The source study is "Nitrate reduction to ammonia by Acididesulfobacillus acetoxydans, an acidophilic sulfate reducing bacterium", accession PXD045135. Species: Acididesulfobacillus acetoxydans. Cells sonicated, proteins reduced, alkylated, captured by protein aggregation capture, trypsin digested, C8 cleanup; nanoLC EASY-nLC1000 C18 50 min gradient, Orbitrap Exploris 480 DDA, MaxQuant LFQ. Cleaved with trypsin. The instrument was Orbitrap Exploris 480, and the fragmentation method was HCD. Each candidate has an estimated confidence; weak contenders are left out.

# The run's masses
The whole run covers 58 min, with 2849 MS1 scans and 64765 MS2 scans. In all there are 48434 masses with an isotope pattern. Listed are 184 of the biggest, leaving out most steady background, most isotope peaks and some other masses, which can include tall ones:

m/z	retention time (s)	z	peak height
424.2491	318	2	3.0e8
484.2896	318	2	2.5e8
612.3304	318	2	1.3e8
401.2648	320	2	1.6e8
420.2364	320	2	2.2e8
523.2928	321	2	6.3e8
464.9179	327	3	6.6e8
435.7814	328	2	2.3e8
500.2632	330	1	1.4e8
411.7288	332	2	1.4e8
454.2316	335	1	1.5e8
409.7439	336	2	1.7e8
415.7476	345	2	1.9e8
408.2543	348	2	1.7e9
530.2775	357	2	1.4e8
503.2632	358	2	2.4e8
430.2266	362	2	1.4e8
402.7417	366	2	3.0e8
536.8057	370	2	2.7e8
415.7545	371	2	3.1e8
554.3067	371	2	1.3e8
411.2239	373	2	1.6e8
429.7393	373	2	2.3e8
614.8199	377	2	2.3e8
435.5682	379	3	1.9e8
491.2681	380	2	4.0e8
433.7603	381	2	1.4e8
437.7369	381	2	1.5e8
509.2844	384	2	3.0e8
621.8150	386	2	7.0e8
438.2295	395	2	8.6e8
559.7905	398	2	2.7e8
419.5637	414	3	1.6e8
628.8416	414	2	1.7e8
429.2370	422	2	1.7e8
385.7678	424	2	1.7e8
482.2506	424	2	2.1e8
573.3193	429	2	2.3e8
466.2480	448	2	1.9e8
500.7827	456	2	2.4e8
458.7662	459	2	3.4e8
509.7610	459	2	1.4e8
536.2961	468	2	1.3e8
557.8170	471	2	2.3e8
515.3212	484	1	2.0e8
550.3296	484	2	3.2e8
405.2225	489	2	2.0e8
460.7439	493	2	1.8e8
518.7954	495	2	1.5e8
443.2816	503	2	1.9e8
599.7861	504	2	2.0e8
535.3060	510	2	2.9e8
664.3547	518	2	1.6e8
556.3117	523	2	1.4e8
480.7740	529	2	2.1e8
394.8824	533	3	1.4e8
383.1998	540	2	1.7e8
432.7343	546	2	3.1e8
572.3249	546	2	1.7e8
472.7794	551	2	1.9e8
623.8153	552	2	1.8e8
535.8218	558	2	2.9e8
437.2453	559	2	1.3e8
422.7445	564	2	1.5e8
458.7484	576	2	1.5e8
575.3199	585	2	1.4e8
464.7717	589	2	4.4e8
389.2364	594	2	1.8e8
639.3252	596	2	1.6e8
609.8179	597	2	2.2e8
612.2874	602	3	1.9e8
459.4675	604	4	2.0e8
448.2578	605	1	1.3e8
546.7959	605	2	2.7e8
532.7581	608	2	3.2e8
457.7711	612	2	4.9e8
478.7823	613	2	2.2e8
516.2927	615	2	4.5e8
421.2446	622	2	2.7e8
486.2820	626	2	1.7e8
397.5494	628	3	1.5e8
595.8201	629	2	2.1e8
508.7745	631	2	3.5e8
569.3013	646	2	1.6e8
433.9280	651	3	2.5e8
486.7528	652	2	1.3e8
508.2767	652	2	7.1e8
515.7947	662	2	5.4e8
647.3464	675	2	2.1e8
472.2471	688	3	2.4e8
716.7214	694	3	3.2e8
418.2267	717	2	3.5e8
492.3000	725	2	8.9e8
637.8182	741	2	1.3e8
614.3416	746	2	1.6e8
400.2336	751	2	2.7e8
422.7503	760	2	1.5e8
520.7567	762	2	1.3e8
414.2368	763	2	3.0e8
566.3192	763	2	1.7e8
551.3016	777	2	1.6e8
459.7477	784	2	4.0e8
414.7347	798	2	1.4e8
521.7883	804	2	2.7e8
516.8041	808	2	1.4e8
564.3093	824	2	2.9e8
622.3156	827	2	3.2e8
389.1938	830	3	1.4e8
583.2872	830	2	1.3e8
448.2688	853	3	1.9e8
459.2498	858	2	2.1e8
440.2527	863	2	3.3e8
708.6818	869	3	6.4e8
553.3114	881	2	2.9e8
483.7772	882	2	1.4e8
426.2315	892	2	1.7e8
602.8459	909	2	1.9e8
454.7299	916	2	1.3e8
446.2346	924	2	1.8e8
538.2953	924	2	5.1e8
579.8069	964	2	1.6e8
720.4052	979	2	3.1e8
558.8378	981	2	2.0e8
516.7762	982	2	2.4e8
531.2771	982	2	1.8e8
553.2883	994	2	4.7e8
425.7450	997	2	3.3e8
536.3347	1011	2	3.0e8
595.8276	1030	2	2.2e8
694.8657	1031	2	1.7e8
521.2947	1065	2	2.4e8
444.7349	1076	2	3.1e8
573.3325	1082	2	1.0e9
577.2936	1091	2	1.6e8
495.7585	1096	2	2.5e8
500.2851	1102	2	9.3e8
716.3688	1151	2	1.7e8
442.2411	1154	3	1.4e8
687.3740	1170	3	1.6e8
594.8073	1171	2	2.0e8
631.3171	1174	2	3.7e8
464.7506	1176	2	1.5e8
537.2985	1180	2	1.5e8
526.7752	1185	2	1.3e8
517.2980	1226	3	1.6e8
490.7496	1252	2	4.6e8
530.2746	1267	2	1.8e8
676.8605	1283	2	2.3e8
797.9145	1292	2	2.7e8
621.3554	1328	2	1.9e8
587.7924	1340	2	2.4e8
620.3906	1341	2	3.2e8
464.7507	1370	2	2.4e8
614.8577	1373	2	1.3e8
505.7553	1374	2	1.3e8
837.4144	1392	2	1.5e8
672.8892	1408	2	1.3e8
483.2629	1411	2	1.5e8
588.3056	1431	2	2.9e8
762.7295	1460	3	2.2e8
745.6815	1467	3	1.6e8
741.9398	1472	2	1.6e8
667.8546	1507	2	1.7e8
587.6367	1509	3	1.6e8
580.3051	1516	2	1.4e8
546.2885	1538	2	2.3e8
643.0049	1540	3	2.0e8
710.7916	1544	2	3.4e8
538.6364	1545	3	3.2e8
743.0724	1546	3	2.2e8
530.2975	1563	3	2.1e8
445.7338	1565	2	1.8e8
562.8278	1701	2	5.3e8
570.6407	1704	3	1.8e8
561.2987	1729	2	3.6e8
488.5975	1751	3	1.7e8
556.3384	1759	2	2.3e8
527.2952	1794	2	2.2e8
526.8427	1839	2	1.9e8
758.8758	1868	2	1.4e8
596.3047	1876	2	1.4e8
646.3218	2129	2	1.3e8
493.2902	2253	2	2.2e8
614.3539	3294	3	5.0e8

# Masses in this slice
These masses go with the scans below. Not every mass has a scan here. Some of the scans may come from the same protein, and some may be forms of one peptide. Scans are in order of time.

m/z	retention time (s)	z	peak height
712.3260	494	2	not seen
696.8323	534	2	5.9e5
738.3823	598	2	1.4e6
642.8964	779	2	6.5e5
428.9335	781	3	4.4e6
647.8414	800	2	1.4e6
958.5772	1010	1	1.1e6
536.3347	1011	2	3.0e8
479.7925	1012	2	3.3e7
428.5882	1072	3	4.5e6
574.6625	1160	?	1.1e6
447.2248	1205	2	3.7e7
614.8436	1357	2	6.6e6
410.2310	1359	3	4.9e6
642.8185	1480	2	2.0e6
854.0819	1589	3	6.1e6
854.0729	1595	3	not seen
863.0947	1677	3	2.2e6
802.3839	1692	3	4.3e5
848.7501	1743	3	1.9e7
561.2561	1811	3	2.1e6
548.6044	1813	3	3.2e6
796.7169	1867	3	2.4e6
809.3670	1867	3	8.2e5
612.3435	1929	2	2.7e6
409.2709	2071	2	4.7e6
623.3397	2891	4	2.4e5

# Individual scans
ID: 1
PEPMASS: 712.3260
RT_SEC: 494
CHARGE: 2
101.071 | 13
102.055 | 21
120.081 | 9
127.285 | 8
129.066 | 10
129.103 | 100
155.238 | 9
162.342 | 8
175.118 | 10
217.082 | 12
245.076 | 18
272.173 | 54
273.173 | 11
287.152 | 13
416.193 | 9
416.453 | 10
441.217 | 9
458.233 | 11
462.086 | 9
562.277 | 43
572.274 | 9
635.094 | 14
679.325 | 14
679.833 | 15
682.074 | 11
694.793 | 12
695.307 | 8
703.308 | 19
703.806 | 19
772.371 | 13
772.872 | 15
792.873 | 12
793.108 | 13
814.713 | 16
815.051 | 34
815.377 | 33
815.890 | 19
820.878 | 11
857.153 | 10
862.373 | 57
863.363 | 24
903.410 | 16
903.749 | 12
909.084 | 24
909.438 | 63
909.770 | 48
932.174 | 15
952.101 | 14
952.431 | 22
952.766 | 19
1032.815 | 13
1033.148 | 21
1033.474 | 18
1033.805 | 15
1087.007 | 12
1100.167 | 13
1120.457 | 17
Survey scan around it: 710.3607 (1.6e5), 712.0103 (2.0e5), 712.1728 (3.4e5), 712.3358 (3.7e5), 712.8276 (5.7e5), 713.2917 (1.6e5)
Assignments: 175.118 y1 +R | 562.277 y5 | 1120.457 y10 | 862.373 b7 | 287.152 b2-NH3 | 416.193 b3-NH3 | 703.308 precursor-H2O^2 | 703.806 precursor-NH3^2 | 101.071 immonium Q | 102.055 immonium E | 120.081 immonium F
Leading candidate: FREEGQDMGQAR
Estimated confidence: 0.90
Runners-up: n/a
From: ATP-dependent helicase/nuclease subunit A (addA, A0A8S0XXK1)

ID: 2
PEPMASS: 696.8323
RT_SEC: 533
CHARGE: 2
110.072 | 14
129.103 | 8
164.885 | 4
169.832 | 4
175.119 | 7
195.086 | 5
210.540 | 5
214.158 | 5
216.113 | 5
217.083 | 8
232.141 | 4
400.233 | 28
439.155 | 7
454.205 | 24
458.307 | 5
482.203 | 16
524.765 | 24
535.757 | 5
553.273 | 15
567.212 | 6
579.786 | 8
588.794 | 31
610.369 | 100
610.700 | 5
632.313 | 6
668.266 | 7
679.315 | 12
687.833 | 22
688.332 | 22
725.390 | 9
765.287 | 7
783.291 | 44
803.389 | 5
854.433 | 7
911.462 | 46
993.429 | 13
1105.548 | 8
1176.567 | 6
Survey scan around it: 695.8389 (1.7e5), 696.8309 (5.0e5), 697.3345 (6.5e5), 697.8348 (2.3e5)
Assignments: 175.119 y1 +R | 232.141 y2 +G | 400.233 y4 +PA | 610.369 y6 +PL | 725.390 y7 +D | 854.433 y8 +E | 911.462 y9 +G | 524.765 y10^2 +H | 1105.548 y11 +G | 553.273 y11^2 | 1176.567 y12 +A | 588.794 y12^2 | 217.083 b2 +SE | 482.203 b5 +AGH | 668.266 b7 +GE | 783.291 b8 +D | 993.429 b10 +PL | 579.786 y12-H2O^2 | 765.287 b8-H2O | 454.205 a5 | 687.833 precursor-H2O^2 | 439.155 int. HGED | 110.072 immonium H | 688.332 precursor-H2O^2+i
Leading candidate: SEAGHGEDPLPAGR
Estimated confidence: 0.99
Runners-up: n/a
From: ATP-dependent helicase/nuclease subunit A (addA, A0A8S0XXK1)

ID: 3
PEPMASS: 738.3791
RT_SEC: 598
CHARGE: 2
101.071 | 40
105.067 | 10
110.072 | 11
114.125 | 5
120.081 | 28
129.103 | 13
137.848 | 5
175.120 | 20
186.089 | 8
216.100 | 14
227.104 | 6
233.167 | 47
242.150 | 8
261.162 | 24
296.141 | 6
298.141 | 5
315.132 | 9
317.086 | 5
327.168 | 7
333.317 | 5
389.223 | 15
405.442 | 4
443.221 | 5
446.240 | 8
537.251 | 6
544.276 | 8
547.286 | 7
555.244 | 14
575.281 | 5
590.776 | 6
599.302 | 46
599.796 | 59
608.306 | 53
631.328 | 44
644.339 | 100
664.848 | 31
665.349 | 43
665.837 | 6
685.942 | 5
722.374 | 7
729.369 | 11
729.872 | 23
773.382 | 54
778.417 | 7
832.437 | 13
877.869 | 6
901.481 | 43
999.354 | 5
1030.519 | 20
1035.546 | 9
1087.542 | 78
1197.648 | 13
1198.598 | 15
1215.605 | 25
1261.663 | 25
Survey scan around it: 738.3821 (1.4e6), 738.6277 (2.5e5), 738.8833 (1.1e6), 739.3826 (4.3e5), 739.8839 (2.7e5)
Assignments: 175.120 y1 +R | 547.286 y5 | 644.339 y6 +P | 773.382 y7 +E | 901.481 y8 +K | 1087.542 y10 +GE | 544.276 y10^2 | 1215.605 y11 +Q | 608.306 y11^2 | 664.848 y12^2 +L | 261.162 b2 +FL | 389.223 b3 +Q | 446.240 b4 +G | 575.281 b5 +E | 1030.519 b9 | 599.302 y11-H2O^2 | 599.796 y11-NH3^2 | 233.167 a2 | 729.369 precursor-H2O^2 | 729.872 precursor-NH3^2 | 186.089 int. QG | 227.104 int. EP | 242.150 int. LQ | 315.132 int. QGE | 101.071 immonium Q | 120.081 immonium F | 665.349 y12^2+i
Leading candidate: FLQGEKEPTAAER
Estimated confidence: 0.99
Runners-up: n/a
From: ATP-dependent helicase/nuclease subunit A (addA, A0A8S0XXK1)

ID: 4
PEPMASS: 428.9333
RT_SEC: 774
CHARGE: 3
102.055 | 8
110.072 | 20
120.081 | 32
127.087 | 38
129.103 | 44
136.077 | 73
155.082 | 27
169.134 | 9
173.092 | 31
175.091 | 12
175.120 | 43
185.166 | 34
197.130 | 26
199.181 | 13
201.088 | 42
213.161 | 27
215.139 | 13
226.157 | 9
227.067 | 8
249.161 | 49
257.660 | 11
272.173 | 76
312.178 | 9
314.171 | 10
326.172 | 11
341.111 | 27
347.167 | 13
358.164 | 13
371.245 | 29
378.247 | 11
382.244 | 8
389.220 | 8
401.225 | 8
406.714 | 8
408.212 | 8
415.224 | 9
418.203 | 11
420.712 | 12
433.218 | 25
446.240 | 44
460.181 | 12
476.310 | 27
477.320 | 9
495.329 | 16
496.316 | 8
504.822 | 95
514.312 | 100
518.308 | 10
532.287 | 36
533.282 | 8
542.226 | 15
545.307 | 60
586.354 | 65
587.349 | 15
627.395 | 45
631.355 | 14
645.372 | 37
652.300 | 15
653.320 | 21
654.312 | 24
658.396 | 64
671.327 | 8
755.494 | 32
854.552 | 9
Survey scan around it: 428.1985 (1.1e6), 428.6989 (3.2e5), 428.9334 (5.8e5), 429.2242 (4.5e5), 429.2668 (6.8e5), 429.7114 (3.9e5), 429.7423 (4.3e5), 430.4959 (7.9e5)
Assignments: 175.120 y1 +R | 514.312 y5 | 257.660 y5^2 | 627.395 y6 +L | 755.494 y7 +K | 378.247 y7^2 | 476.310 y9^2 +PV | 504.822 y10^2 +G | 586.354 y11^2 +Y | 658.396 b6 | 249.161 a2 | 382.244 int. GPVK | 136.077 immonium Y
Leading candidate: IYGPVKLPGKGR
Estimated confidence: 0.99
Runners-up: n/a
From: Sulphite reductase, subunit A (DEACI_4025, A0A8S0WIA2)

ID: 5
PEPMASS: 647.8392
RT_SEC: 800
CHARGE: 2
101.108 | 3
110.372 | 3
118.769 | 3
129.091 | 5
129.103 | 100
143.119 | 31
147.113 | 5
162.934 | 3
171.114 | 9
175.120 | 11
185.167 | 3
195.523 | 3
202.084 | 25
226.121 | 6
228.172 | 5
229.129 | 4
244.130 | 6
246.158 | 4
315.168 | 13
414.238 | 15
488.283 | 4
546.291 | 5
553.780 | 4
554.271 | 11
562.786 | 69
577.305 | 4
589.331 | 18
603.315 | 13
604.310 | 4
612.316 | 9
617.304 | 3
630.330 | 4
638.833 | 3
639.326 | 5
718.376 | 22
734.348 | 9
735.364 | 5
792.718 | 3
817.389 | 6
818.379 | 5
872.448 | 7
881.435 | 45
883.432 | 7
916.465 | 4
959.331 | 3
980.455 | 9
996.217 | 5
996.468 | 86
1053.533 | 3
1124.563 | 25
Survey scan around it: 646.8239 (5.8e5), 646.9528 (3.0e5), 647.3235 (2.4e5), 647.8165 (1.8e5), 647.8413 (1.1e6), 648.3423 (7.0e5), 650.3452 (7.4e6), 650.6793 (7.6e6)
Assignments: 175.120 y1 +R | 246.158 y2 +A | 488.283 y4 +EI | 589.331 y5 +T | 718.376 y6 +E | 881.435 y7 +Y | 996.468 y8 +D | 1124.563 y9 +K | 562.786 y9^2 | 612.316 y10^2 +V | 171.114 b2 +AV | 414.238 b4 +KD | 577.305 b5 +Y | 229.129 y2-NH3 | 553.780 y9-H2O^2 | 554.271 y9-NH3^2 | 603.315 y10-H2O^2 | 143.119 a2 | 638.833 precursor-H2O^2 | 639.326 precursor-NH3^2 | 228.172 int. VK | 244.130 int. KD | 101.108 immonium K
Leading candidate: AVKDYETEIAR
Estimated confidence: 0.99
Runners-up: n/a
From: ATP-dependent helicase/nuclease subunit A (addA, A0A8S0XXK1)
Probably mixed in: SNIVM[Oxidation]MGPTGSGK (2+), giving 147.113 y1 | 202.084 b2 | 315.168 b3 | 546.291 y6 | 734.348 y8 | 980.455 y10

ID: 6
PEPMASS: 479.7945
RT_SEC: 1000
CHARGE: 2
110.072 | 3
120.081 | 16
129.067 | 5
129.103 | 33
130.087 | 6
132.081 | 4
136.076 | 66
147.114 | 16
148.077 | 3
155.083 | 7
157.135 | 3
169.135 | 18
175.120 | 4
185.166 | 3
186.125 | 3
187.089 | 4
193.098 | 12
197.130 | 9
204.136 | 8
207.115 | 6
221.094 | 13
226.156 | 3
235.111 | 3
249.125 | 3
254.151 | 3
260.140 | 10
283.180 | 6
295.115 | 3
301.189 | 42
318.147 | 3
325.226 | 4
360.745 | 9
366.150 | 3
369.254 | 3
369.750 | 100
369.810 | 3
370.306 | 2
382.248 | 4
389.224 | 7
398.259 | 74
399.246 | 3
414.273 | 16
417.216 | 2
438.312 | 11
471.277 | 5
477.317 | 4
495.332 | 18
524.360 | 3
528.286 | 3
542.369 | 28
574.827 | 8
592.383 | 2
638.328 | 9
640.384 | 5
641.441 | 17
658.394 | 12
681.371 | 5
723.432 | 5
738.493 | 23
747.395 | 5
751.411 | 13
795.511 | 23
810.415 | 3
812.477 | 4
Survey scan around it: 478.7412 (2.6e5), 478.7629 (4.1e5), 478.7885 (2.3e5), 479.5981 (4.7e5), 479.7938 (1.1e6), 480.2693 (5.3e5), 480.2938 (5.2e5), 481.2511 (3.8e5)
Assignments: 147.114 y1 +K | 204.136 y2 +G | 301.189 y3 +P | 414.273 y4 +L | 542.369 y5 +K | 641.441 y6 +V | 738.493 y7 +P | 369.750 y7^2 | 795.511 y8 +G | 398.259 y8^2 | 221.094 b2 +YG | 318.147 b3 +P | 417.216 b4 +V | 658.394 b6 +KL | 812.477 b8 +PG | 129.103 y1-H2O | 130.087 y1-NH3 | 186.125 y2-H2O | 283.180 y3-H2O | 528.286 b5-NH3 | 640.384 b6-H2O | 193.098 a2 | 471.277 precursor-NH3^2 | 155.083 int. GP | 169.135 int. PV-CO | 197.130 int. PV | 254.151 int. GPV | 325.226 int. PVK | 382.248 int. GPVK | 438.312 int. PVKL | 592.383 int. PVKLPG | 136.076 immonium Y
Leading candidate: YGPVKLPGK
Estimated confidence: 0.99
Runners-up: n/a
From: Sulphite reductase, subunit A (DEACI_4025, A0A8S0WIA2)

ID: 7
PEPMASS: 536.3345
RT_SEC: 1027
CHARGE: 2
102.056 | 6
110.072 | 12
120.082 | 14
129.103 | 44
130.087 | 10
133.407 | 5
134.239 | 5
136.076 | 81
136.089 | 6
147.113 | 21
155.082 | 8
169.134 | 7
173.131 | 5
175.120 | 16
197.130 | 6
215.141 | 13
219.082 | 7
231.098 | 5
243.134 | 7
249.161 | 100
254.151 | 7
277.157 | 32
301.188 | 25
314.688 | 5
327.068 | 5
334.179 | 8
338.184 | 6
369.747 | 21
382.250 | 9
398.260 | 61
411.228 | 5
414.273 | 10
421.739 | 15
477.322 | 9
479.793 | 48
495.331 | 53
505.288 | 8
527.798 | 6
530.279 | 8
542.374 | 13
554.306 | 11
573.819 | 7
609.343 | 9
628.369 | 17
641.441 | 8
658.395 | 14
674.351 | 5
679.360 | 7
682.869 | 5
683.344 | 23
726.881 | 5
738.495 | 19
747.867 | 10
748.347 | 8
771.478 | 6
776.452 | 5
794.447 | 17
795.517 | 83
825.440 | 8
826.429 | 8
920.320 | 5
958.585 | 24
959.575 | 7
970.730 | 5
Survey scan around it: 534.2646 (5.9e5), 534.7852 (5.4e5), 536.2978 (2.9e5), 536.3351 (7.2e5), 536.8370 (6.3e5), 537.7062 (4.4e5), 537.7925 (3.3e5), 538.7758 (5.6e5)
Compared with scan 6, this peptide measures about 113.08 Da heavier. The two peak together, so the shorter may have broken off the longer in the ion source. Recurring here: scan 6's y3, y4, y5, y6, y7, y7^2, y8 and y8^2. Moved by the same mass: that scan's b2 to 334.179 (b3 here), b6 to 771.478 (b7 here).
Assignments: 147.113 y1 +K | 301.188 y3 +PG | 414.273 y4 +L | 542.374 y5 +K | 641.441 y6 +V | 738.495 y7 +P | 369.747 y7^2 | 795.517 y8 +G | 398.260 y8^2 | 958.585 y9 +Y | 479.793 y9^2 | 277.157 b2 +IY | 334.179 b3 +G | 658.395 b6 +PVK | 771.478 b7 +L | 129.103 y1-H2O | 130.087 y1-NH3 | 249.161 a2 | 155.082 int. GP | 169.134 int. PV-CO | 197.130 int. PV | 254.151 int. GPV | 382.250 int. GPVK | 136.076 immonium Y
Leading candidate: IYGPVKLPGK
Estimated confidence: 0.99
Runners-up: n/a
From: Sulphite reductase, subunit A (DEACI_4025, A0A8S0WIA2)

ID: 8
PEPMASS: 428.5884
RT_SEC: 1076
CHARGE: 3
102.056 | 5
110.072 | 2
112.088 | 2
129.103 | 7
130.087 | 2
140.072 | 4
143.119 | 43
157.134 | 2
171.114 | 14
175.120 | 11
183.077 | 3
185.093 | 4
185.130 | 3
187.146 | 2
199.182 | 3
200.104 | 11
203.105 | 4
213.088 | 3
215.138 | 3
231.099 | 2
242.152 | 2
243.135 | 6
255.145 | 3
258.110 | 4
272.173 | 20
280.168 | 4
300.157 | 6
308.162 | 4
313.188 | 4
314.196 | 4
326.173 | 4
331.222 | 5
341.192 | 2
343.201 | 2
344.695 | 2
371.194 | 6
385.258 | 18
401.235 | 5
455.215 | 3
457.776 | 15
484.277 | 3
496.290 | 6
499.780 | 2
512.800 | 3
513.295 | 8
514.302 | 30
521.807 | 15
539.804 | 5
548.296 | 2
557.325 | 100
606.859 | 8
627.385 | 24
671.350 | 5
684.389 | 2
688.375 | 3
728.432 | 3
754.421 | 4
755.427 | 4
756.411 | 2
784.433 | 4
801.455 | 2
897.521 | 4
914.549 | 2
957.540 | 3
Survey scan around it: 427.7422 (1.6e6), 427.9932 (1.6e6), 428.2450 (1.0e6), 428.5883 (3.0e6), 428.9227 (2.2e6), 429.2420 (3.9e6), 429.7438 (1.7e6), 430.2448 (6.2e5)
Assignments: 175.120 y1 +R | 331.222 y2 +R | 280.168 y4^2 +VE | 688.375 y5 +E | 344.695 y5^2 | 801.455 y6 +I | 401.235 y6^2 | 914.549 y7 +L | 457.776 y7^2 | 521.807 y8^2 +Q | 557.325 y9^2 +A | 606.859 y10^2 +V | 171.114 b2 +AV | 242.152 b3 +A | 314.196 y2-NH3 | 671.350 y5-NH3 | 784.433 y6-NH3 | 897.521 y7-NH3 | 512.800 y8-H2O^2 | 513.295 y8-NH3^2 | 143.119 a2 | 200.104 int. AQ | 215.138 int. IE-CO | 243.135 int. IE | 313.188 int. AQL | 102.056 immonium E | 112.088 immonium R-NH3
Leading candidate: AVAQLIEVERR
Estimated confidence: 0.99
Runners-up: n/a
From: Thioesterase superfamily (DEACI_1716, A0A8S0VWN6)
Probably mixed in: IADALLNSGVADKVGHK (4+), giving 185.130 b2 | 300.157 b3 | 341.192 y3 | 371.194 b4 | 484.277 b5 | 754.421 y7

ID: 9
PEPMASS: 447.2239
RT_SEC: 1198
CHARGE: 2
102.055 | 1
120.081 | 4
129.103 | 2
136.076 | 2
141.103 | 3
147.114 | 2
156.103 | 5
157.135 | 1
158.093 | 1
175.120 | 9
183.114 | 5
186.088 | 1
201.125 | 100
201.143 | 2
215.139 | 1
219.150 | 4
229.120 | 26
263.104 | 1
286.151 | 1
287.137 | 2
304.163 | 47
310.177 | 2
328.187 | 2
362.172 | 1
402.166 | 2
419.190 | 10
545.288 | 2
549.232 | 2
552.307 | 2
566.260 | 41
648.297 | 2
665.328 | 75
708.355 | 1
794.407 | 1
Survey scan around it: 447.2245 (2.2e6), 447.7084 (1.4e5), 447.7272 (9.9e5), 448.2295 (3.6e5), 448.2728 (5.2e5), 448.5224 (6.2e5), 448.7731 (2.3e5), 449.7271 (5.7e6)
Assignments: 175.120 y1 +R | 304.163 y2 +E | 419.190 y3 +D | 566.260 y4 +F | 665.328 y5 +V | 229.120 b2 +DI | 328.187 b3 +V | 158.093 y1-NH3 | 286.151 y2-H2O | 287.137 y2-NH3 | 402.166 y3-NH3 | 549.232 y4-NH3 | 648.297 y5-NH3 | 310.177 b3-H2O | 201.125 a2 | 263.104 int. FD | 362.172 int. VFD | 102.055 immonium E | 120.081 immonium F
Leading candidate: DIVFDER
Estimated confidence: 0.99
Runners-up: n/a
From: Sulphite reductase, subunit A (DEACI_4025, A0A8S0WIA2)

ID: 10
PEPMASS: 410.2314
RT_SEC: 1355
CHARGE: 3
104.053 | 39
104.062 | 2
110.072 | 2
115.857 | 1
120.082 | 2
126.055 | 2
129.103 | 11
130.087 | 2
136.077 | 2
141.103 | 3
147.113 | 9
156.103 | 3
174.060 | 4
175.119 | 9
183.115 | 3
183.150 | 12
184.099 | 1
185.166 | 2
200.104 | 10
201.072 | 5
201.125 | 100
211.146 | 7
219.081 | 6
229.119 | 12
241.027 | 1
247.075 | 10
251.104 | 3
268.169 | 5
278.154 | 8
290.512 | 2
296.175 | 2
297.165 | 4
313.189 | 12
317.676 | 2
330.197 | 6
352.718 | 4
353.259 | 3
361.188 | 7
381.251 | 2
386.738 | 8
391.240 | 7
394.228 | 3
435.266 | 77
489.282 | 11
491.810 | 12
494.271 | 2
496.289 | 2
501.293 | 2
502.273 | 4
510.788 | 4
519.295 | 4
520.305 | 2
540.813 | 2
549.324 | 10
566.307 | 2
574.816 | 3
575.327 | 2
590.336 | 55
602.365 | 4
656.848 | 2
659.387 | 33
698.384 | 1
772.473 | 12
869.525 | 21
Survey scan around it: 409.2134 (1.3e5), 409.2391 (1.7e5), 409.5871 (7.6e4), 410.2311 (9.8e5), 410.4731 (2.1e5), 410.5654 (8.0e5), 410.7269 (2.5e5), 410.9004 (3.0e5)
Assignments: 175.119 y1 +R | 361.188 y3 +GE | 489.282 y4 +K | 602.365 y5 +I | 659.387 y6 +G | 330.197 y6^2 | 772.473 y7 +L | 386.738 y7^2 | 869.525 y8 +P | 435.266 y8^2 | 290.512 y8^3 | 491.810 y9^2 +L | 549.324 y10^2 +D | 247.075 b2 +MD | 540.813 y10-NH3^2 | 219.081 a2 | 183.150 int. LP-CO | 201.125 int. DL-CO | 211.146 int. LP | 229.119 int. DL | 268.169 int. PLG | 381.251 int. LPLG | 104.053 immonium M
Leading candidate: MDLPLGIKGER
Estimated confidence: 0.99
Runners-up: n/a
From: Thioesterase superfamily (DEACI_1716, A0A8S0VWN6)

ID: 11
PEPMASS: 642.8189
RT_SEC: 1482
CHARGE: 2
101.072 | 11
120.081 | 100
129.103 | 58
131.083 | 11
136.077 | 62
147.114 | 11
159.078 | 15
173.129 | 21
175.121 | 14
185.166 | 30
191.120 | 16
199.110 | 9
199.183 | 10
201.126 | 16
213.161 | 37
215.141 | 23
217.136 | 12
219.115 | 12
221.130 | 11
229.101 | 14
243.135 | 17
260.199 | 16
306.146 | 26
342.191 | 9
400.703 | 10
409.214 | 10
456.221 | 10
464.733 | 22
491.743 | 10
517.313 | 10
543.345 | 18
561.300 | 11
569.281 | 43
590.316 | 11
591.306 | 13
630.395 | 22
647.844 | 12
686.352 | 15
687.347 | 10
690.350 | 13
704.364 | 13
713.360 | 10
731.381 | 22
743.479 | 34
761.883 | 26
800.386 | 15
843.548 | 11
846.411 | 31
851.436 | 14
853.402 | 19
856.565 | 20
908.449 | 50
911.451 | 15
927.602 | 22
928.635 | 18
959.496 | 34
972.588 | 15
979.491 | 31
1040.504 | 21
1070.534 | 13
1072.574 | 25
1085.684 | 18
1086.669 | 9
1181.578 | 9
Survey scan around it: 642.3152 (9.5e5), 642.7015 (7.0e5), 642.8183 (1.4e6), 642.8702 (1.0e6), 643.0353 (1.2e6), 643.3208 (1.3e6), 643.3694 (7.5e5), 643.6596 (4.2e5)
Assignments: 147.114 y1 +K | 590.316 y6 | 704.364 y7 +N | 851.436 y8 +F | 908.449 y9 +G | 979.491 y10 +A | 159.078 b2 +SA | 306.146 b3 +F | 129.103 y1-H2O | 686.352 y7-H2O | 687.347 y7-NH3 | 131.083 a2 | 120.081 immonium F
Leading candidate: SAFAGFNGSELGK
Estimated confidence: 0.99
Runners-up: n/a
From: ATP-dependent helicase/nuclease subunit A (addA, A0A8S0XXK1)
Probably mixed in: LRSEEANQAALLLDRVK (3+), giving 517.313 y4 | 630.395 y5 | 743.479 y6 | 856.565 y7 | 927.602 y8 | 1070.534 b10

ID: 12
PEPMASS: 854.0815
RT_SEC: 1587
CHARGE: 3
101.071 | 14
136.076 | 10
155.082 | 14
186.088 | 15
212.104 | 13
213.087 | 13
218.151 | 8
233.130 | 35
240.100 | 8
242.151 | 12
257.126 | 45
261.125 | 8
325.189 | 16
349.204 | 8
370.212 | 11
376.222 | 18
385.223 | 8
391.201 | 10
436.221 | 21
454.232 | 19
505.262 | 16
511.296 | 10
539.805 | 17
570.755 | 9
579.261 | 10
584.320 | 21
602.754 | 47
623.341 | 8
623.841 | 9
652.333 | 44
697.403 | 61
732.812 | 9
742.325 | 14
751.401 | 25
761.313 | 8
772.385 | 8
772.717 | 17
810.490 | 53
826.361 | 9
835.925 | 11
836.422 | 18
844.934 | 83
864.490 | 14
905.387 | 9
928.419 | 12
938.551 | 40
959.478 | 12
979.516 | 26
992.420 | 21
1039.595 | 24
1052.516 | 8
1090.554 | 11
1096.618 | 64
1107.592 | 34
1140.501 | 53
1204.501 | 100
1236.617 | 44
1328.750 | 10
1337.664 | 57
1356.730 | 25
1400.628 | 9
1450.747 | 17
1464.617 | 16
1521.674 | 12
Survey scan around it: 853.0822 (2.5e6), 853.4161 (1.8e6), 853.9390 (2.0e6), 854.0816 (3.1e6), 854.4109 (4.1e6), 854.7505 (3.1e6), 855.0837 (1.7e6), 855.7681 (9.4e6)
Assignments: 579.261 y4 | 742.325 y5 +Y | 905.387 y6 +Y | 992.420 y7 +S | 1204.501 y9 +PD | 602.754 y9^2 | 1464.617 y11 +PY | 732.812 y11^2 | 385.223 b3 +RLD | 584.320 b5 +QA | 697.403 b6 +L | 349.204 b6^2 | 810.490 b7 +L | 938.551 b8 +Q | 1039.595 b9 +T | 1096.618 b10 +G | 1356.730 b12 +PY | 928.419 y7-CH4SO | 1140.501 y9-CH4SO | 570.755 y9-CH4SO^2 | 1400.628 y11-CH4SO | 511.296 b9-H2O^2 | 539.805 b10-H2O^2 | 155.082 int. GP | 213.087 int. PD | 233.130 int. PY-CO | 242.151 int. LQ | 261.125 int. PY | 101.071 immonium Q | 136.076 immonium Y
Leading candidate: RLDQALLQTGPYPDSYYQEM[Oxidation]R
Estimated confidence: 0.99
Runners-up: n/a
From: Sulphite reductase, subunit A (DEACI_4025, A0A8S0WIA2)
Probably mixed in: QGALTEQDLVFEGTAK (2+), giving 186.088 b2 | 218.151 y2 | 257.126 b3 | 370.212 b4 | 376.222 y4 | 505.262 y5 | 652.333 y6 | 751.401 y7 | 864.490 y8 | 979.516 y9 | 1236.617 y11 | 1337.664 y12 | 1450.747 y13

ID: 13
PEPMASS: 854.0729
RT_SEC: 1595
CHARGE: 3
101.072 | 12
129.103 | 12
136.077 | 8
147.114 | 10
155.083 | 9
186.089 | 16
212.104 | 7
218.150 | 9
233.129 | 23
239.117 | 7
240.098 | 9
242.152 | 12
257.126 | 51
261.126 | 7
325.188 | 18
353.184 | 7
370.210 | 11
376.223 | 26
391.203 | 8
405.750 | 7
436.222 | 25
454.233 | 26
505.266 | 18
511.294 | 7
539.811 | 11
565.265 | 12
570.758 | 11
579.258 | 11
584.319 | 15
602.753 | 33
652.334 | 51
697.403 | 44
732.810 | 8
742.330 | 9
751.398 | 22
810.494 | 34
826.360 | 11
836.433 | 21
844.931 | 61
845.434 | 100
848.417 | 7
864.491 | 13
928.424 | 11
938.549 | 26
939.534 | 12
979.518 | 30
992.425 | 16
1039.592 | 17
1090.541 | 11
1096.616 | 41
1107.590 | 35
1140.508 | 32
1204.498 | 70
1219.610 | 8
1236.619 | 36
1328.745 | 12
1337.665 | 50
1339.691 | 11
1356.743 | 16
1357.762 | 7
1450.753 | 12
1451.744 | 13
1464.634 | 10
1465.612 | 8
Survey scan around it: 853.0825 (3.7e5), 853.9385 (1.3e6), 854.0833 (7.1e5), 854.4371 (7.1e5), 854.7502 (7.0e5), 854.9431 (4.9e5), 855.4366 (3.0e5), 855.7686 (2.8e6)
The same precursor as scan 12 and at about the same time. The peaks in common include that scan's b12, y4, y5, y7, y9, y9^2, y11 and y11^2.
Assignments: 579.258 y4 | 742.330 y5 +Y | 992.425 y7 +SY | 1204.498 y9 +PD | 602.753 y9^2 | 1464.634 y11 +PY | 732.810 y11^2 | 584.319 b5 | 697.403 b6 +L | 810.494 b7 +L | 405.750 b7^2 | 938.549 b8 +Q | 1039.592 b9 +T | 1096.616 b10 +G | 1356.743 b12 +PY | 928.424 y7-CH4SO | 1140.508 y9-CH4SO | 570.758 y9-CH4SO^2 | 511.294 b9-H2O^2 | 539.811 b10-H2O^2 | 1339.691 b12-NH3 | 1328.745 a12 | 848.417 precursor-NH3^3 | 101.072 immonium Q | 136.077 immonium Y
Leading candidate: RLDQALLQTGPYPDSYYQEM[Oxidation]R
Estimated confidence: 0.90
Runners-up: n/a
From: Sulphite reductase, subunit A (DEACI_4025, A0A8S0WIA2)
Probably mixed in: QGALTEQDLVFEGTAK (2+), giving 147.114 y1 | 186.089 b2 | 218.150 y2 | 257.126 b3 | 370.210 b4 | 376.223 y4 | 505.266 y5 | 652.334 y6 | 751.398 y7 | 864.491 y8 | 979.518 y9 | 1236.619 y11 | 1337.665 y12 | 1450.753 y13

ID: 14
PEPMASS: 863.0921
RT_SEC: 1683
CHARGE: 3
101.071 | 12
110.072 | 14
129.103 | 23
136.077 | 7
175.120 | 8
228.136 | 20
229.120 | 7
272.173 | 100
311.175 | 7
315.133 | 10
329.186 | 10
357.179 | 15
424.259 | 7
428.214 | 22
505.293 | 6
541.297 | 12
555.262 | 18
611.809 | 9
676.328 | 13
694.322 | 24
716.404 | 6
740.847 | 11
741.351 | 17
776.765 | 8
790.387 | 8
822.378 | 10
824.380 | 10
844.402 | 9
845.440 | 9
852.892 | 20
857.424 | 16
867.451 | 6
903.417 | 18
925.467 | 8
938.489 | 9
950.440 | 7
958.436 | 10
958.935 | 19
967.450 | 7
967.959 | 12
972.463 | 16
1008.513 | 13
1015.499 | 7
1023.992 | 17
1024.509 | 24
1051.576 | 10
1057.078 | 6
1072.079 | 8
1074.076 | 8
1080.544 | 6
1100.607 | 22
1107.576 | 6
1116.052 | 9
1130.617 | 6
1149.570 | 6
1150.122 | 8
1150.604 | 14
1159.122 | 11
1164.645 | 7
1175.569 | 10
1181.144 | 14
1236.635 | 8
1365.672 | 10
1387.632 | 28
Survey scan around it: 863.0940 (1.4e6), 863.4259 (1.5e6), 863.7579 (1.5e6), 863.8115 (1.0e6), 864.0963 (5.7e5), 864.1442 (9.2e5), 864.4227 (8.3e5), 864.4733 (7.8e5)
Assignments: 505.293 y4 | 925.467 y7 +YQE | 1175.569 y9 +SY | 1387.632 y11 +PD | 694.322 y11^2 | 824.380 y13^2 +PY | 852.892 y14^2 +G | 903.417 y15^2 +T | 967.450 y16^2 +Q | 1023.992 y17^2 +L | 1080.544 y18^2 +L | 1116.052 y19^2 +A | 229.120 b2 +LD | 357.179 b3 +Q | 428.214 b4 +A | 541.297 b5 +L | 129.103 y1-H2O | 958.436 y16-H2O^2 | 958.935 y16-NH3^2 | 329.186 a3 | 857.424 precursor-NH3^3 | 315.133 int. DQA | 101.071 immonium Q | 136.077 immonium Y | 967.959 y16^2+i
Leading candidate: LDQALLQTGPYPDSYYQEMRAK
Estimated confidence: 0.99
Runners-up: n/a
From: Sulphite reductase, subunit A (DEACI_4025, A0A8S0WIA2)
Probably mixed in: RAGEMEAVQHLEEVYENKGEIR (3+), giving 175.120 y1 | 716.404 y6 | 844.402 b8 | 972.463 b9 | 1008.513 y8 | 1236.635 y10 | 1365.672 y11

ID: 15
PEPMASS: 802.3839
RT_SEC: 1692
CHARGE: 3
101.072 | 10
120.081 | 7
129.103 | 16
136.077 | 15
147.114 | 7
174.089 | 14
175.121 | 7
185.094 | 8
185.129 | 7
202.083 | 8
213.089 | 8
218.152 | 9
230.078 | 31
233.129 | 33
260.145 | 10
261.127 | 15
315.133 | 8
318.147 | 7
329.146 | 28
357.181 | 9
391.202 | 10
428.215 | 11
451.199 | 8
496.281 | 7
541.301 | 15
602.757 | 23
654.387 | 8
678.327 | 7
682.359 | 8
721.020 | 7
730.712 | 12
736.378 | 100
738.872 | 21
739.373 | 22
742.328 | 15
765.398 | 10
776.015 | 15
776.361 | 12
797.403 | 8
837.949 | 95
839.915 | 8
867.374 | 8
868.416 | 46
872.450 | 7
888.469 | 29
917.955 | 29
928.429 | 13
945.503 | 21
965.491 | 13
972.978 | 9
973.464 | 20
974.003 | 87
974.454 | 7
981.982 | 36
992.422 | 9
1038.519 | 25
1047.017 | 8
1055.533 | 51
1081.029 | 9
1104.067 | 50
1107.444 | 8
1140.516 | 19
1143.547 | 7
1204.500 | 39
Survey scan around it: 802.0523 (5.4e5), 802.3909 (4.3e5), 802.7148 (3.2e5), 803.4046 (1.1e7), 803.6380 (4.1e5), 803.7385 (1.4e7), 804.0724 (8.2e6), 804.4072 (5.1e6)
Assignments: 175.121 y1 +R | 451.199 y3 +EM[Oxidation] | 742.328 y5 +YQ | 992.422 y7 +SY | 1107.444 y8 +D | 1204.500 y9 +P | 602.757 y9^2 | 357.181 b3 +LDQ | 428.215 b4 +A | 541.301 b5 +L | 654.387 b6 +L | 678.327 y5-CH4SO | 867.374 y14-NH3^2 | 101.072 immonium Q | 136.077 immonium Y
Leading candidate: LDQALLQTGPYPDSYYQEM[Oxidation]R picked at isotope +1
Estimated confidence: 0.90
Runners-up: n/a
From: Sulphite reductase, subunit A (DEACI_4025, A0A8S0WIA2)

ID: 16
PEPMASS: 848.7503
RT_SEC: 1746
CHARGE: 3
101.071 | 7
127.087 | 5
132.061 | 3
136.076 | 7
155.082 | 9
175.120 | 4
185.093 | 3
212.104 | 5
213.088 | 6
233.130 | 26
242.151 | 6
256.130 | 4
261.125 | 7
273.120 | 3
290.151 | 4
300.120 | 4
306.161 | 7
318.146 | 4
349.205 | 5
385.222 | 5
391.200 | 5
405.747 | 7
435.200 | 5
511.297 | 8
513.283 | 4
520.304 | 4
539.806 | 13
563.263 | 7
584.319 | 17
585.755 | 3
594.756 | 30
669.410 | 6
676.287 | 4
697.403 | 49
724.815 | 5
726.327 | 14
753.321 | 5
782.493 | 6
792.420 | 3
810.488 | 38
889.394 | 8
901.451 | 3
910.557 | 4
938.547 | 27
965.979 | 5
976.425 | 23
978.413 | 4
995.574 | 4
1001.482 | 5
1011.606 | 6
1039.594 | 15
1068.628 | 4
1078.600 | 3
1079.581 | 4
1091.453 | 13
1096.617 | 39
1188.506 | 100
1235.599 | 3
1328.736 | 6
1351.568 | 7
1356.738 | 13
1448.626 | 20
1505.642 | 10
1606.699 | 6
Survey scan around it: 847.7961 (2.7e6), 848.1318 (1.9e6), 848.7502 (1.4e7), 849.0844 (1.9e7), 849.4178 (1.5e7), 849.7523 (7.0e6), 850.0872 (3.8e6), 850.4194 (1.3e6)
Against scan 13, this peptide measures about 15.97 Da lighter. Recurring here: scan 13's b5, b6, b7, b7^2, b8, b9, b10 and b12. Shifted by that mass, divided by the ion's charge: scan 13's y9 to 1188.506, y9^2 to 594.756, y11^2 to 724.815.
Assignments: 175.120 y1 +R | 306.161 y2 +M | 435.200 y3 +E | 563.263 y4 +Q | 726.327 y5 +Y | 889.394 y6 +Y | 976.425 y7 +S | 1091.453 y8 +D | 1188.506 y9 +P | 594.756 y9^2 | 1351.568 y10 +Y | 676.287 y10^2 | 1448.626 y11 +P | 724.815 y11^2 | 1505.642 y12 +G | 753.321 y12^2 | 1606.699 y13 +T | 385.222 b3 +RLD | 513.283 b4 +Q | 584.319 b5 +A | 697.403 b6 +L | 349.205 b6^2 | 810.488 b7 +L | 405.747 b7^2 | 938.547 b8 +Q | 1039.594 b9 +T | 520.304 b9^2 | 1096.617 b10 +G | 1356.738 b12 +PY | 585.755 y9-H2O^2 | 127.087 b2-NH3^2 | 511.297 b9-H2O^2 | 1078.600 b10-H2O | 1079.581 b10-NH3 | 539.806 b10-H2O^2 | 901.451 b16-NH3^2 | 669.410 a6 | 782.493 a7 | 910.557 a8 | 1011.606 a9 | 1068.628 a10 | 1328.736 a12 | 155.082 int. GP | 185.093 int. PD-CO | 213.088 int. PD | 233.130 int. PY-CO | 242.151 int. LQ | 256.130 int. TGP | 261.125 int. PY | 300.120 int. PDS | 318.146 int. GPY | 101.071 immonium Q | 136.076 immonium Y
Leading candidate: RLDQALLQTGPYPDSYYQEMR
Estimated confidence: 0.99
Runners-up: n/a
From: Sulphite reductase, subunit A (DEACI_4025, A0A8S0WIA2)

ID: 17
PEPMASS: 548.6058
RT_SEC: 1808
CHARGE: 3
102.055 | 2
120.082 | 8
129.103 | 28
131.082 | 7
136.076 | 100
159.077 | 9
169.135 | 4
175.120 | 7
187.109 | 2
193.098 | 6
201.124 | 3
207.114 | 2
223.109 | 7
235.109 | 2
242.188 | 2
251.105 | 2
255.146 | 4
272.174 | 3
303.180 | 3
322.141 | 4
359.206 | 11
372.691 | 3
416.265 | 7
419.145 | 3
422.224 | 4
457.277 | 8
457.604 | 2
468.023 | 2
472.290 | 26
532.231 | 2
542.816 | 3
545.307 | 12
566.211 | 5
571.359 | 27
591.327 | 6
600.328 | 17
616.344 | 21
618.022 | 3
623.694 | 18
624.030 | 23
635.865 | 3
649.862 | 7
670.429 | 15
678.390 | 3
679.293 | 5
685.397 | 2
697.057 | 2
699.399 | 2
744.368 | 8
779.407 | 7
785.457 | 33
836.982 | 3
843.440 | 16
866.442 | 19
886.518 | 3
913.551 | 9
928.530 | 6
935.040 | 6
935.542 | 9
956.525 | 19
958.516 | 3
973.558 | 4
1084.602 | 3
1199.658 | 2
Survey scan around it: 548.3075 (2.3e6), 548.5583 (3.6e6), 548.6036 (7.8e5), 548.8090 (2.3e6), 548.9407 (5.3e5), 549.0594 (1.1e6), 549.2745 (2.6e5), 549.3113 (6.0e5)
Assignments: 175.120 y1 +R | 303.180 y2 +Q | 416.265 y3 +I | 545.307 y4 +E | 616.344 y5 +A | 779.407 y6 +Y | 866.442 y7 +S | 235.109 b2 +FS | 566.211 b5 +DTD | 679.293 b6 +L | 207.114 a2 | 322.141 a3 | 419.145 int. SDTD | 102.055 immonium E | 120.082 immonium F | 136.076 immonium Y
Leading candidate: FSDTDLVSYAEIQR
Estimated confidence: 0.99
Runners-up: n/a
From: Sulphite reductase, subunit A (DEACI_4025, A0A8S0WIA2)
Probably mixed in: TGYPVFRDEVLKDVVLSPR (4+), giving 159.077 b2 | 272.174 y2 | 359.206 y3 | 472.290 y4 | 571.359 y5 | 670.429 y6 | 785.457 y7 | 913.551 y8

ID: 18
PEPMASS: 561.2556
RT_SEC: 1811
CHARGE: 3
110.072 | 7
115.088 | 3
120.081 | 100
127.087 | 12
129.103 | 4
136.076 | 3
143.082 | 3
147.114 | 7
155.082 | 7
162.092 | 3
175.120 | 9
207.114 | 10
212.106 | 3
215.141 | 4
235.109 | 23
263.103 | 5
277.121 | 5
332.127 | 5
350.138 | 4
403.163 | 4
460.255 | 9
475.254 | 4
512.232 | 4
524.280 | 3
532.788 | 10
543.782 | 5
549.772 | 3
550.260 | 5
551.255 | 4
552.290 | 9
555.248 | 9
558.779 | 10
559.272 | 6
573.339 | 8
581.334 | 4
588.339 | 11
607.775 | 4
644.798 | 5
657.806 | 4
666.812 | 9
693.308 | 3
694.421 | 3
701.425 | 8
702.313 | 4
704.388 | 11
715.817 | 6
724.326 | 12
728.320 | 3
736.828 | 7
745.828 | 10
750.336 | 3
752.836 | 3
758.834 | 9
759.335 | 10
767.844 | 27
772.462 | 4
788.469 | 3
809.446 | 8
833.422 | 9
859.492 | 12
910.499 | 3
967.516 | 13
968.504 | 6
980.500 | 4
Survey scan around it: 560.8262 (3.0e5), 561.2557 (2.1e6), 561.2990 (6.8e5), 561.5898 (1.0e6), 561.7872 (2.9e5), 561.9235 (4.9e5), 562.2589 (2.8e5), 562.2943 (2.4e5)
Assignments: -
Leading candidate: no peptide assigned

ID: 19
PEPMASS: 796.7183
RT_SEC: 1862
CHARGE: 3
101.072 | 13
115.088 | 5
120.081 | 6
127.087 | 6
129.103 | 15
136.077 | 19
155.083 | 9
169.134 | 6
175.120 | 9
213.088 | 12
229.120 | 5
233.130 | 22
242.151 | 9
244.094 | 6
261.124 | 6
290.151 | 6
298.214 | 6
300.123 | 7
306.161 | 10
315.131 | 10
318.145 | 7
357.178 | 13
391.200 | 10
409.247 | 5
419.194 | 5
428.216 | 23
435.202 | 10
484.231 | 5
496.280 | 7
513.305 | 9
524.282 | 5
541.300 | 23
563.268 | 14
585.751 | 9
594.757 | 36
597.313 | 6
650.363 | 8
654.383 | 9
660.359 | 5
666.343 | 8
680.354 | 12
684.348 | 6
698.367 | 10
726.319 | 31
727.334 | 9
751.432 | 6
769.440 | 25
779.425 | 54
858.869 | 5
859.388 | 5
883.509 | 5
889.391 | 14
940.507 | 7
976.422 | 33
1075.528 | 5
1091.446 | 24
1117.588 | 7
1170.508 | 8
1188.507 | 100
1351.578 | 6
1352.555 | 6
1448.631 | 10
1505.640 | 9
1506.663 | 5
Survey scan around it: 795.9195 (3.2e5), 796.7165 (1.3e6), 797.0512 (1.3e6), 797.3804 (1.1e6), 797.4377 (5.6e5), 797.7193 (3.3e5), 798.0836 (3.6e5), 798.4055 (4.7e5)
Compared with scan 16, this peptide measures about 156.10 Da lighter. Shared peaks include scan 16's y6, y7, y8, y9, y9^2, y10, y11 and y12. Moved by the same mass: that scan's b3 to 229.120 (b2 here), b4 to 357.178 (b3 here), b5 to 428.216 (b4 here), b6 to 541.300 (b5 here), b7 to 654.383 (b6 here).
Assignments: 175.120 y1 +R | 306.161 y2 +M | 435.202 y3 +E | 563.268 y4 +Q | 726.319 y5 +Y | 889.391 y6 +Y | 976.422 y7 +S | 1091.446 y8 +D | 1188.507 y9 +P | 594.757 y9^2 | 1351.578 y10 +Y | 1448.631 y11 +P | 1505.640 y12 +G | 229.120 b2 +LD | 357.178 b3 +Q | 428.216 b4 +A | 541.300 b5 +L | 654.383 b6 +L | 940.507 b9 +QTG | 1170.508 y9-H2O | 585.751 y9-H2O^2 | 858.869 y14-H2O^2 | 524.282 b5-NH3 | 513.305 a5 | 127.087 int. GP-CO | 155.083 int. GP | 213.088 int. PD | 233.130 int. PY-CO | 242.151 int. LQ | 244.094 int. DQ | 261.124 int. PY | 298.214 int. ALL | 300.123 int. PDS | 315.131 int. DQA | 318.145 int. GPY | 419.194 int. TGPY | 101.072 immonium Q | 136.077 immonium Y
Leading candidate: LDQALLQTGPYPDSYYQEMR
Estimated confidence: 0.99
Runners-up: n/a
From: Sulphite reductase, subunit A (DEACI_4025, A0A8S0WIA2)

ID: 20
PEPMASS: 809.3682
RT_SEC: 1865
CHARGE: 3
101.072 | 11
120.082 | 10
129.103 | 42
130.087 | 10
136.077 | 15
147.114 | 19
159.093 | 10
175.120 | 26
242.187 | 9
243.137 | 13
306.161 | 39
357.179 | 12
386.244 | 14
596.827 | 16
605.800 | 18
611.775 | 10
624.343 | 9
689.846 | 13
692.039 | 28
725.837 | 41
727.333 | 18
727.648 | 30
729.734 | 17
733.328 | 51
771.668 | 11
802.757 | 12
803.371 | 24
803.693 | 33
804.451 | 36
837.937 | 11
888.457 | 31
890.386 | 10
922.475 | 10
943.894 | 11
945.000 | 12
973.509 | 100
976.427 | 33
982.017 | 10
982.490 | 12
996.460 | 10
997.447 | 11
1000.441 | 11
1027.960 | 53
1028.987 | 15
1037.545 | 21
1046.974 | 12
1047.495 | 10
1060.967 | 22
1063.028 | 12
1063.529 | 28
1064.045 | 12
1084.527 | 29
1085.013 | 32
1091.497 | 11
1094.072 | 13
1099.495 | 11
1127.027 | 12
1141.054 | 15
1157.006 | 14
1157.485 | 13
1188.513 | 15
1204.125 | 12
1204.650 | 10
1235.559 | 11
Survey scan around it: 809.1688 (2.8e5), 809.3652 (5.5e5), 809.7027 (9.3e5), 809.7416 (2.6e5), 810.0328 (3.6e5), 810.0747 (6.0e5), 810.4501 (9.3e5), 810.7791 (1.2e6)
Assignments: 175.120 y1 +R | 306.161 y2 +M | 976.427 y7 | 1099.495 y18^2 | 733.328 y18^3 | 1157.006 y19^2 +D | 771.668 y19^3 | 357.179 b3 +LDQ | 803.371 precursor-H2O^3 | 803.693 precursor-NH3^3 | 101.072 immonium Q | 136.077 immonium Y
Leading candidate: LDQALLQTGPYPDSYYQEMR + a potassium ion in place of a proton (+37.956 Da) (site open)
Estimated confidence: 0.40
Runners-up: n/a
From: Sulphite reductase, subunit A (DEACI_4025, A0A8S0WIA2), if the peptide is right

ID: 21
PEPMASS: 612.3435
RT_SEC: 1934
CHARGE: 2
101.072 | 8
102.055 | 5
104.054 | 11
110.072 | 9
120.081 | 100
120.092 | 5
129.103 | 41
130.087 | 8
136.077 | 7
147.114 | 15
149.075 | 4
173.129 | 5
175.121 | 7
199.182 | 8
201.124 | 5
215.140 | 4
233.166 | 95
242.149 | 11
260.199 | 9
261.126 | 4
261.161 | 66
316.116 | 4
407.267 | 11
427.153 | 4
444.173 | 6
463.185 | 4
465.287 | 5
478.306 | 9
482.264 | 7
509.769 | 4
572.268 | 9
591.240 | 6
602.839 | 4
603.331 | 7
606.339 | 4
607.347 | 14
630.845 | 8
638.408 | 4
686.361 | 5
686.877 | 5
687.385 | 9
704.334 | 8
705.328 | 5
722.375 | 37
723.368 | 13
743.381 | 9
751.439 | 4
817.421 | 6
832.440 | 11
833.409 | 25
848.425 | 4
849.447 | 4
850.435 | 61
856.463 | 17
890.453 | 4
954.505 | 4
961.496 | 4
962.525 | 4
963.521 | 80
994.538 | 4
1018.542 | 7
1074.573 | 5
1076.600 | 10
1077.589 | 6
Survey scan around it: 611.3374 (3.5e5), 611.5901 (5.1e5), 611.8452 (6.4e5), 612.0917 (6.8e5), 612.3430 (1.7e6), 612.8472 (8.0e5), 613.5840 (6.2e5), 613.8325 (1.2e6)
Assignments: 147.114 y1 +K | 260.199 y2 +L | 407.267 y3 +F | 478.306 y4 +A | 607.347 y5 +E | 722.375 y6 +D | 850.435 y7 +Q | 963.521 y8 +I | 482.264 y8^2 | 1076.600 y9 +L | 261.161 b2 +FL | 817.421 b7 | 129.103 y1-H2O | 130.087 y1-NH3 | 833.409 y7-NH3 | 233.166 a2 | 603.331 precursor-H2O^2 | 242.149 int. IQ | 316.116 int. DEA | 444.173 int. QDEA | 463.185 int. DEAF | 101.072 immonium Q | 102.055 immonium E | 120.081 immonium F
Leading candidate: FLIQDEAFLK
Estimated confidence: 0.99
Runners-up: n/a
From: Thioesterase superfamily (DEACI_1716, A0A8S0VWN6)

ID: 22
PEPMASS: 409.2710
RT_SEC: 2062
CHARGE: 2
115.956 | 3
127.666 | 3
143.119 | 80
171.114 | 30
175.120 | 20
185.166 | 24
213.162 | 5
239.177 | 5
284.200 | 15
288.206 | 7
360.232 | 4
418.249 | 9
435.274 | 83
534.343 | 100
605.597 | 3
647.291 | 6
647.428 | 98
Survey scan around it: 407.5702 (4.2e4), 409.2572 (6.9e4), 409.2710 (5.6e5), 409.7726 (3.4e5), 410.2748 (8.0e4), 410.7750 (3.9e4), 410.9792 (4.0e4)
Assignments: 175.120 y1 +R | 288.206 y2 +L | 435.274 y3 +F | 534.343 y4 +V | 647.428 y5 +L | 171.114 b2 +GL | 284.200 b3 +L | 418.249 y3-NH3 | 143.119 a2 | 185.166 int. LV-CO | 213.162 int. LV | 360.232 int. LVF
Leading candidate: GLLVFLR
Estimated confidence: 0.99
Runners-up: n/a
From: Sulphite reductase, subunit A (DEACI_4025, A0A8S0WIA2)

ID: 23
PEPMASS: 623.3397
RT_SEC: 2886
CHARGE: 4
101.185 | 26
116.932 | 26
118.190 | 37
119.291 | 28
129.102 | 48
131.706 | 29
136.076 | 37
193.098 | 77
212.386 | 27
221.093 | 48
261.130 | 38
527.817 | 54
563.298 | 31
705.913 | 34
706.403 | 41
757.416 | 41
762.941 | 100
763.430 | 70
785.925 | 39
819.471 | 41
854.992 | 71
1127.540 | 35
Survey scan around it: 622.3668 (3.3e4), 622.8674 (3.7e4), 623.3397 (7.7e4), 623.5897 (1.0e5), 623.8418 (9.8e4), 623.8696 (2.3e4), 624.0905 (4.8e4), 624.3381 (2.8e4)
Assignments: 563.298 y4 | 527.817 y8^2 | 762.941 y12^2 | 819.471 y13^2 +L | 854.992 y14^2 +A | 757.416 y19^3 | 221.093 b2 +GY | 193.098 a2 | 261.130 int. LM[Oxidation] | 136.076 immonium Y
Leading candidate: GYLM[Oxidation]ETAALDELLHLLKPQYR
Estimated confidence: 0.90
Runners-up: n/a
From: Sulphite reductase, subunit A (DEACI_4025, A0A8S0WIA2)

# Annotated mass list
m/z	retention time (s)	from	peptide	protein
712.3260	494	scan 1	FREEGQDMGQAR	addA
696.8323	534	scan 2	SEAGHGEDPLPAGR	addA
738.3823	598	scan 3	FLQGEKEPTAAER	addA
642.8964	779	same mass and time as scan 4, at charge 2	IYGPVKLPGKGR	Sulphite reductase, subunit A (A0A8S0WIA2)
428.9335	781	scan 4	IYGPVKLPGKGR	Sulphite reductase, subunit A (A0A8S0WIA2)
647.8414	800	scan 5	AVKDYETEIAR	addA
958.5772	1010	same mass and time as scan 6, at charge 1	YGPVKLPGK	Sulphite reductase, subunit A (A0A8S0WIA2)
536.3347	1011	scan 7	IYGPVKLPGK	Sulphite reductase, subunit A (A0A8S0WIA2)
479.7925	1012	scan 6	YGPVKLPGK	Sulphite reductase, subunit A (A0A8S0WIA2)
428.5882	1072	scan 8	AVAQLIEVERR	Thioesterase superfamily (A0A8S0VWN6)
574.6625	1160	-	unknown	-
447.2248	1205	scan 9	DIVFDER	Sulphite reductase, subunit A (A0A8S0WIA2)
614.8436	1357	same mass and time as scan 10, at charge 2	MDLPLGIKGER	Thioesterase superfamily (A0A8S0VWN6)
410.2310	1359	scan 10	MDLPLGIKGER	Thioesterase superfamily (A0A8S0VWN6)
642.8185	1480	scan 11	SAFAGFNGSELGK	addA
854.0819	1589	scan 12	RLDQALLQTGPYPDSYYQEM[Oxidation]R	Sulphite reductase, subunit A (A0A8S0WIA2)
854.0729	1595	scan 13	RLDQALLQTGPYPDSYYQEM[Oxidation]R	Sulphite reductase, subunit A (A0A8S0WIA2)
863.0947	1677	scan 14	LDQALLQTGPYPDSYYQEMRAK	Sulphite reductase, subunit A (A0A8S0WIA2)
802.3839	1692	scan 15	LDQALLQTGPYPDSYYQEM[Oxidation]R picked at isotope +1	Sulphite reductase, subunit A (A0A8S0WIA2)
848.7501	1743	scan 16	RLDQALLQTGPYPDSYYQEMR	Sulphite reductase, subunit A (A0A8S0WIA2)
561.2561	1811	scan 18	unknown	-
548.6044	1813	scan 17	FSDTDLVSYAEIQR	Sulphite reductase, subunit A (A0A8S0WIA2)
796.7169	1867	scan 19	LDQALLQTGPYPDSYYQEMR	Sulphite reductase, subunit A (A0A8S0WIA2)
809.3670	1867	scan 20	LDQALLQTGPYPDSYYQEMR with a potassium ion in place of a proton (+37.956 Da); the site is not settled (only a guess)	Sulphite reductase, subunit A (A0A8S0WIA2), if the peptide is right
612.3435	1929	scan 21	FLIQDEAFLK	Thioesterase superfamily (A0A8S0VWN6)
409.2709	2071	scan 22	GLLVFLR	Sulphite reductase, subunit A (A0A8S0WIA2)
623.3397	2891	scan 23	GYLM[Oxidation]ETAALDELLHLLKPQYR	Sulphite reductase, subunit A (A0A8S0WIA2)

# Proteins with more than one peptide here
- Scans 1, 2, 3, 5 and 11: 5 peptides of ATP-dependent helicase/nuclease subunit A (addA, A0A8S0XXK1). These scans cover residues 692-704, 884-895, 1012-1025, 1205-1215 and 1267-1279 of its 1493 residues.
- Scans 4, 6, 7, 9, 12, 13, 14, 15, 16, 17, 19, 22 and 23: 10 peptides of Sulphite reductase, subunit A (DEACI_4025, A0A8S0WIA2). These scans cover residues 2-48, 51-57, 90-96 and 105-127 of its 443 residues. Scan 20 may belong here too.
- Scans 8, 10 and 21: 3 peptides of Thioesterase superfamily (DEACI_1716, A0A8S0VWN6). These scans cover residues 2-12, 78-88 and 111-120 of its 132 residues.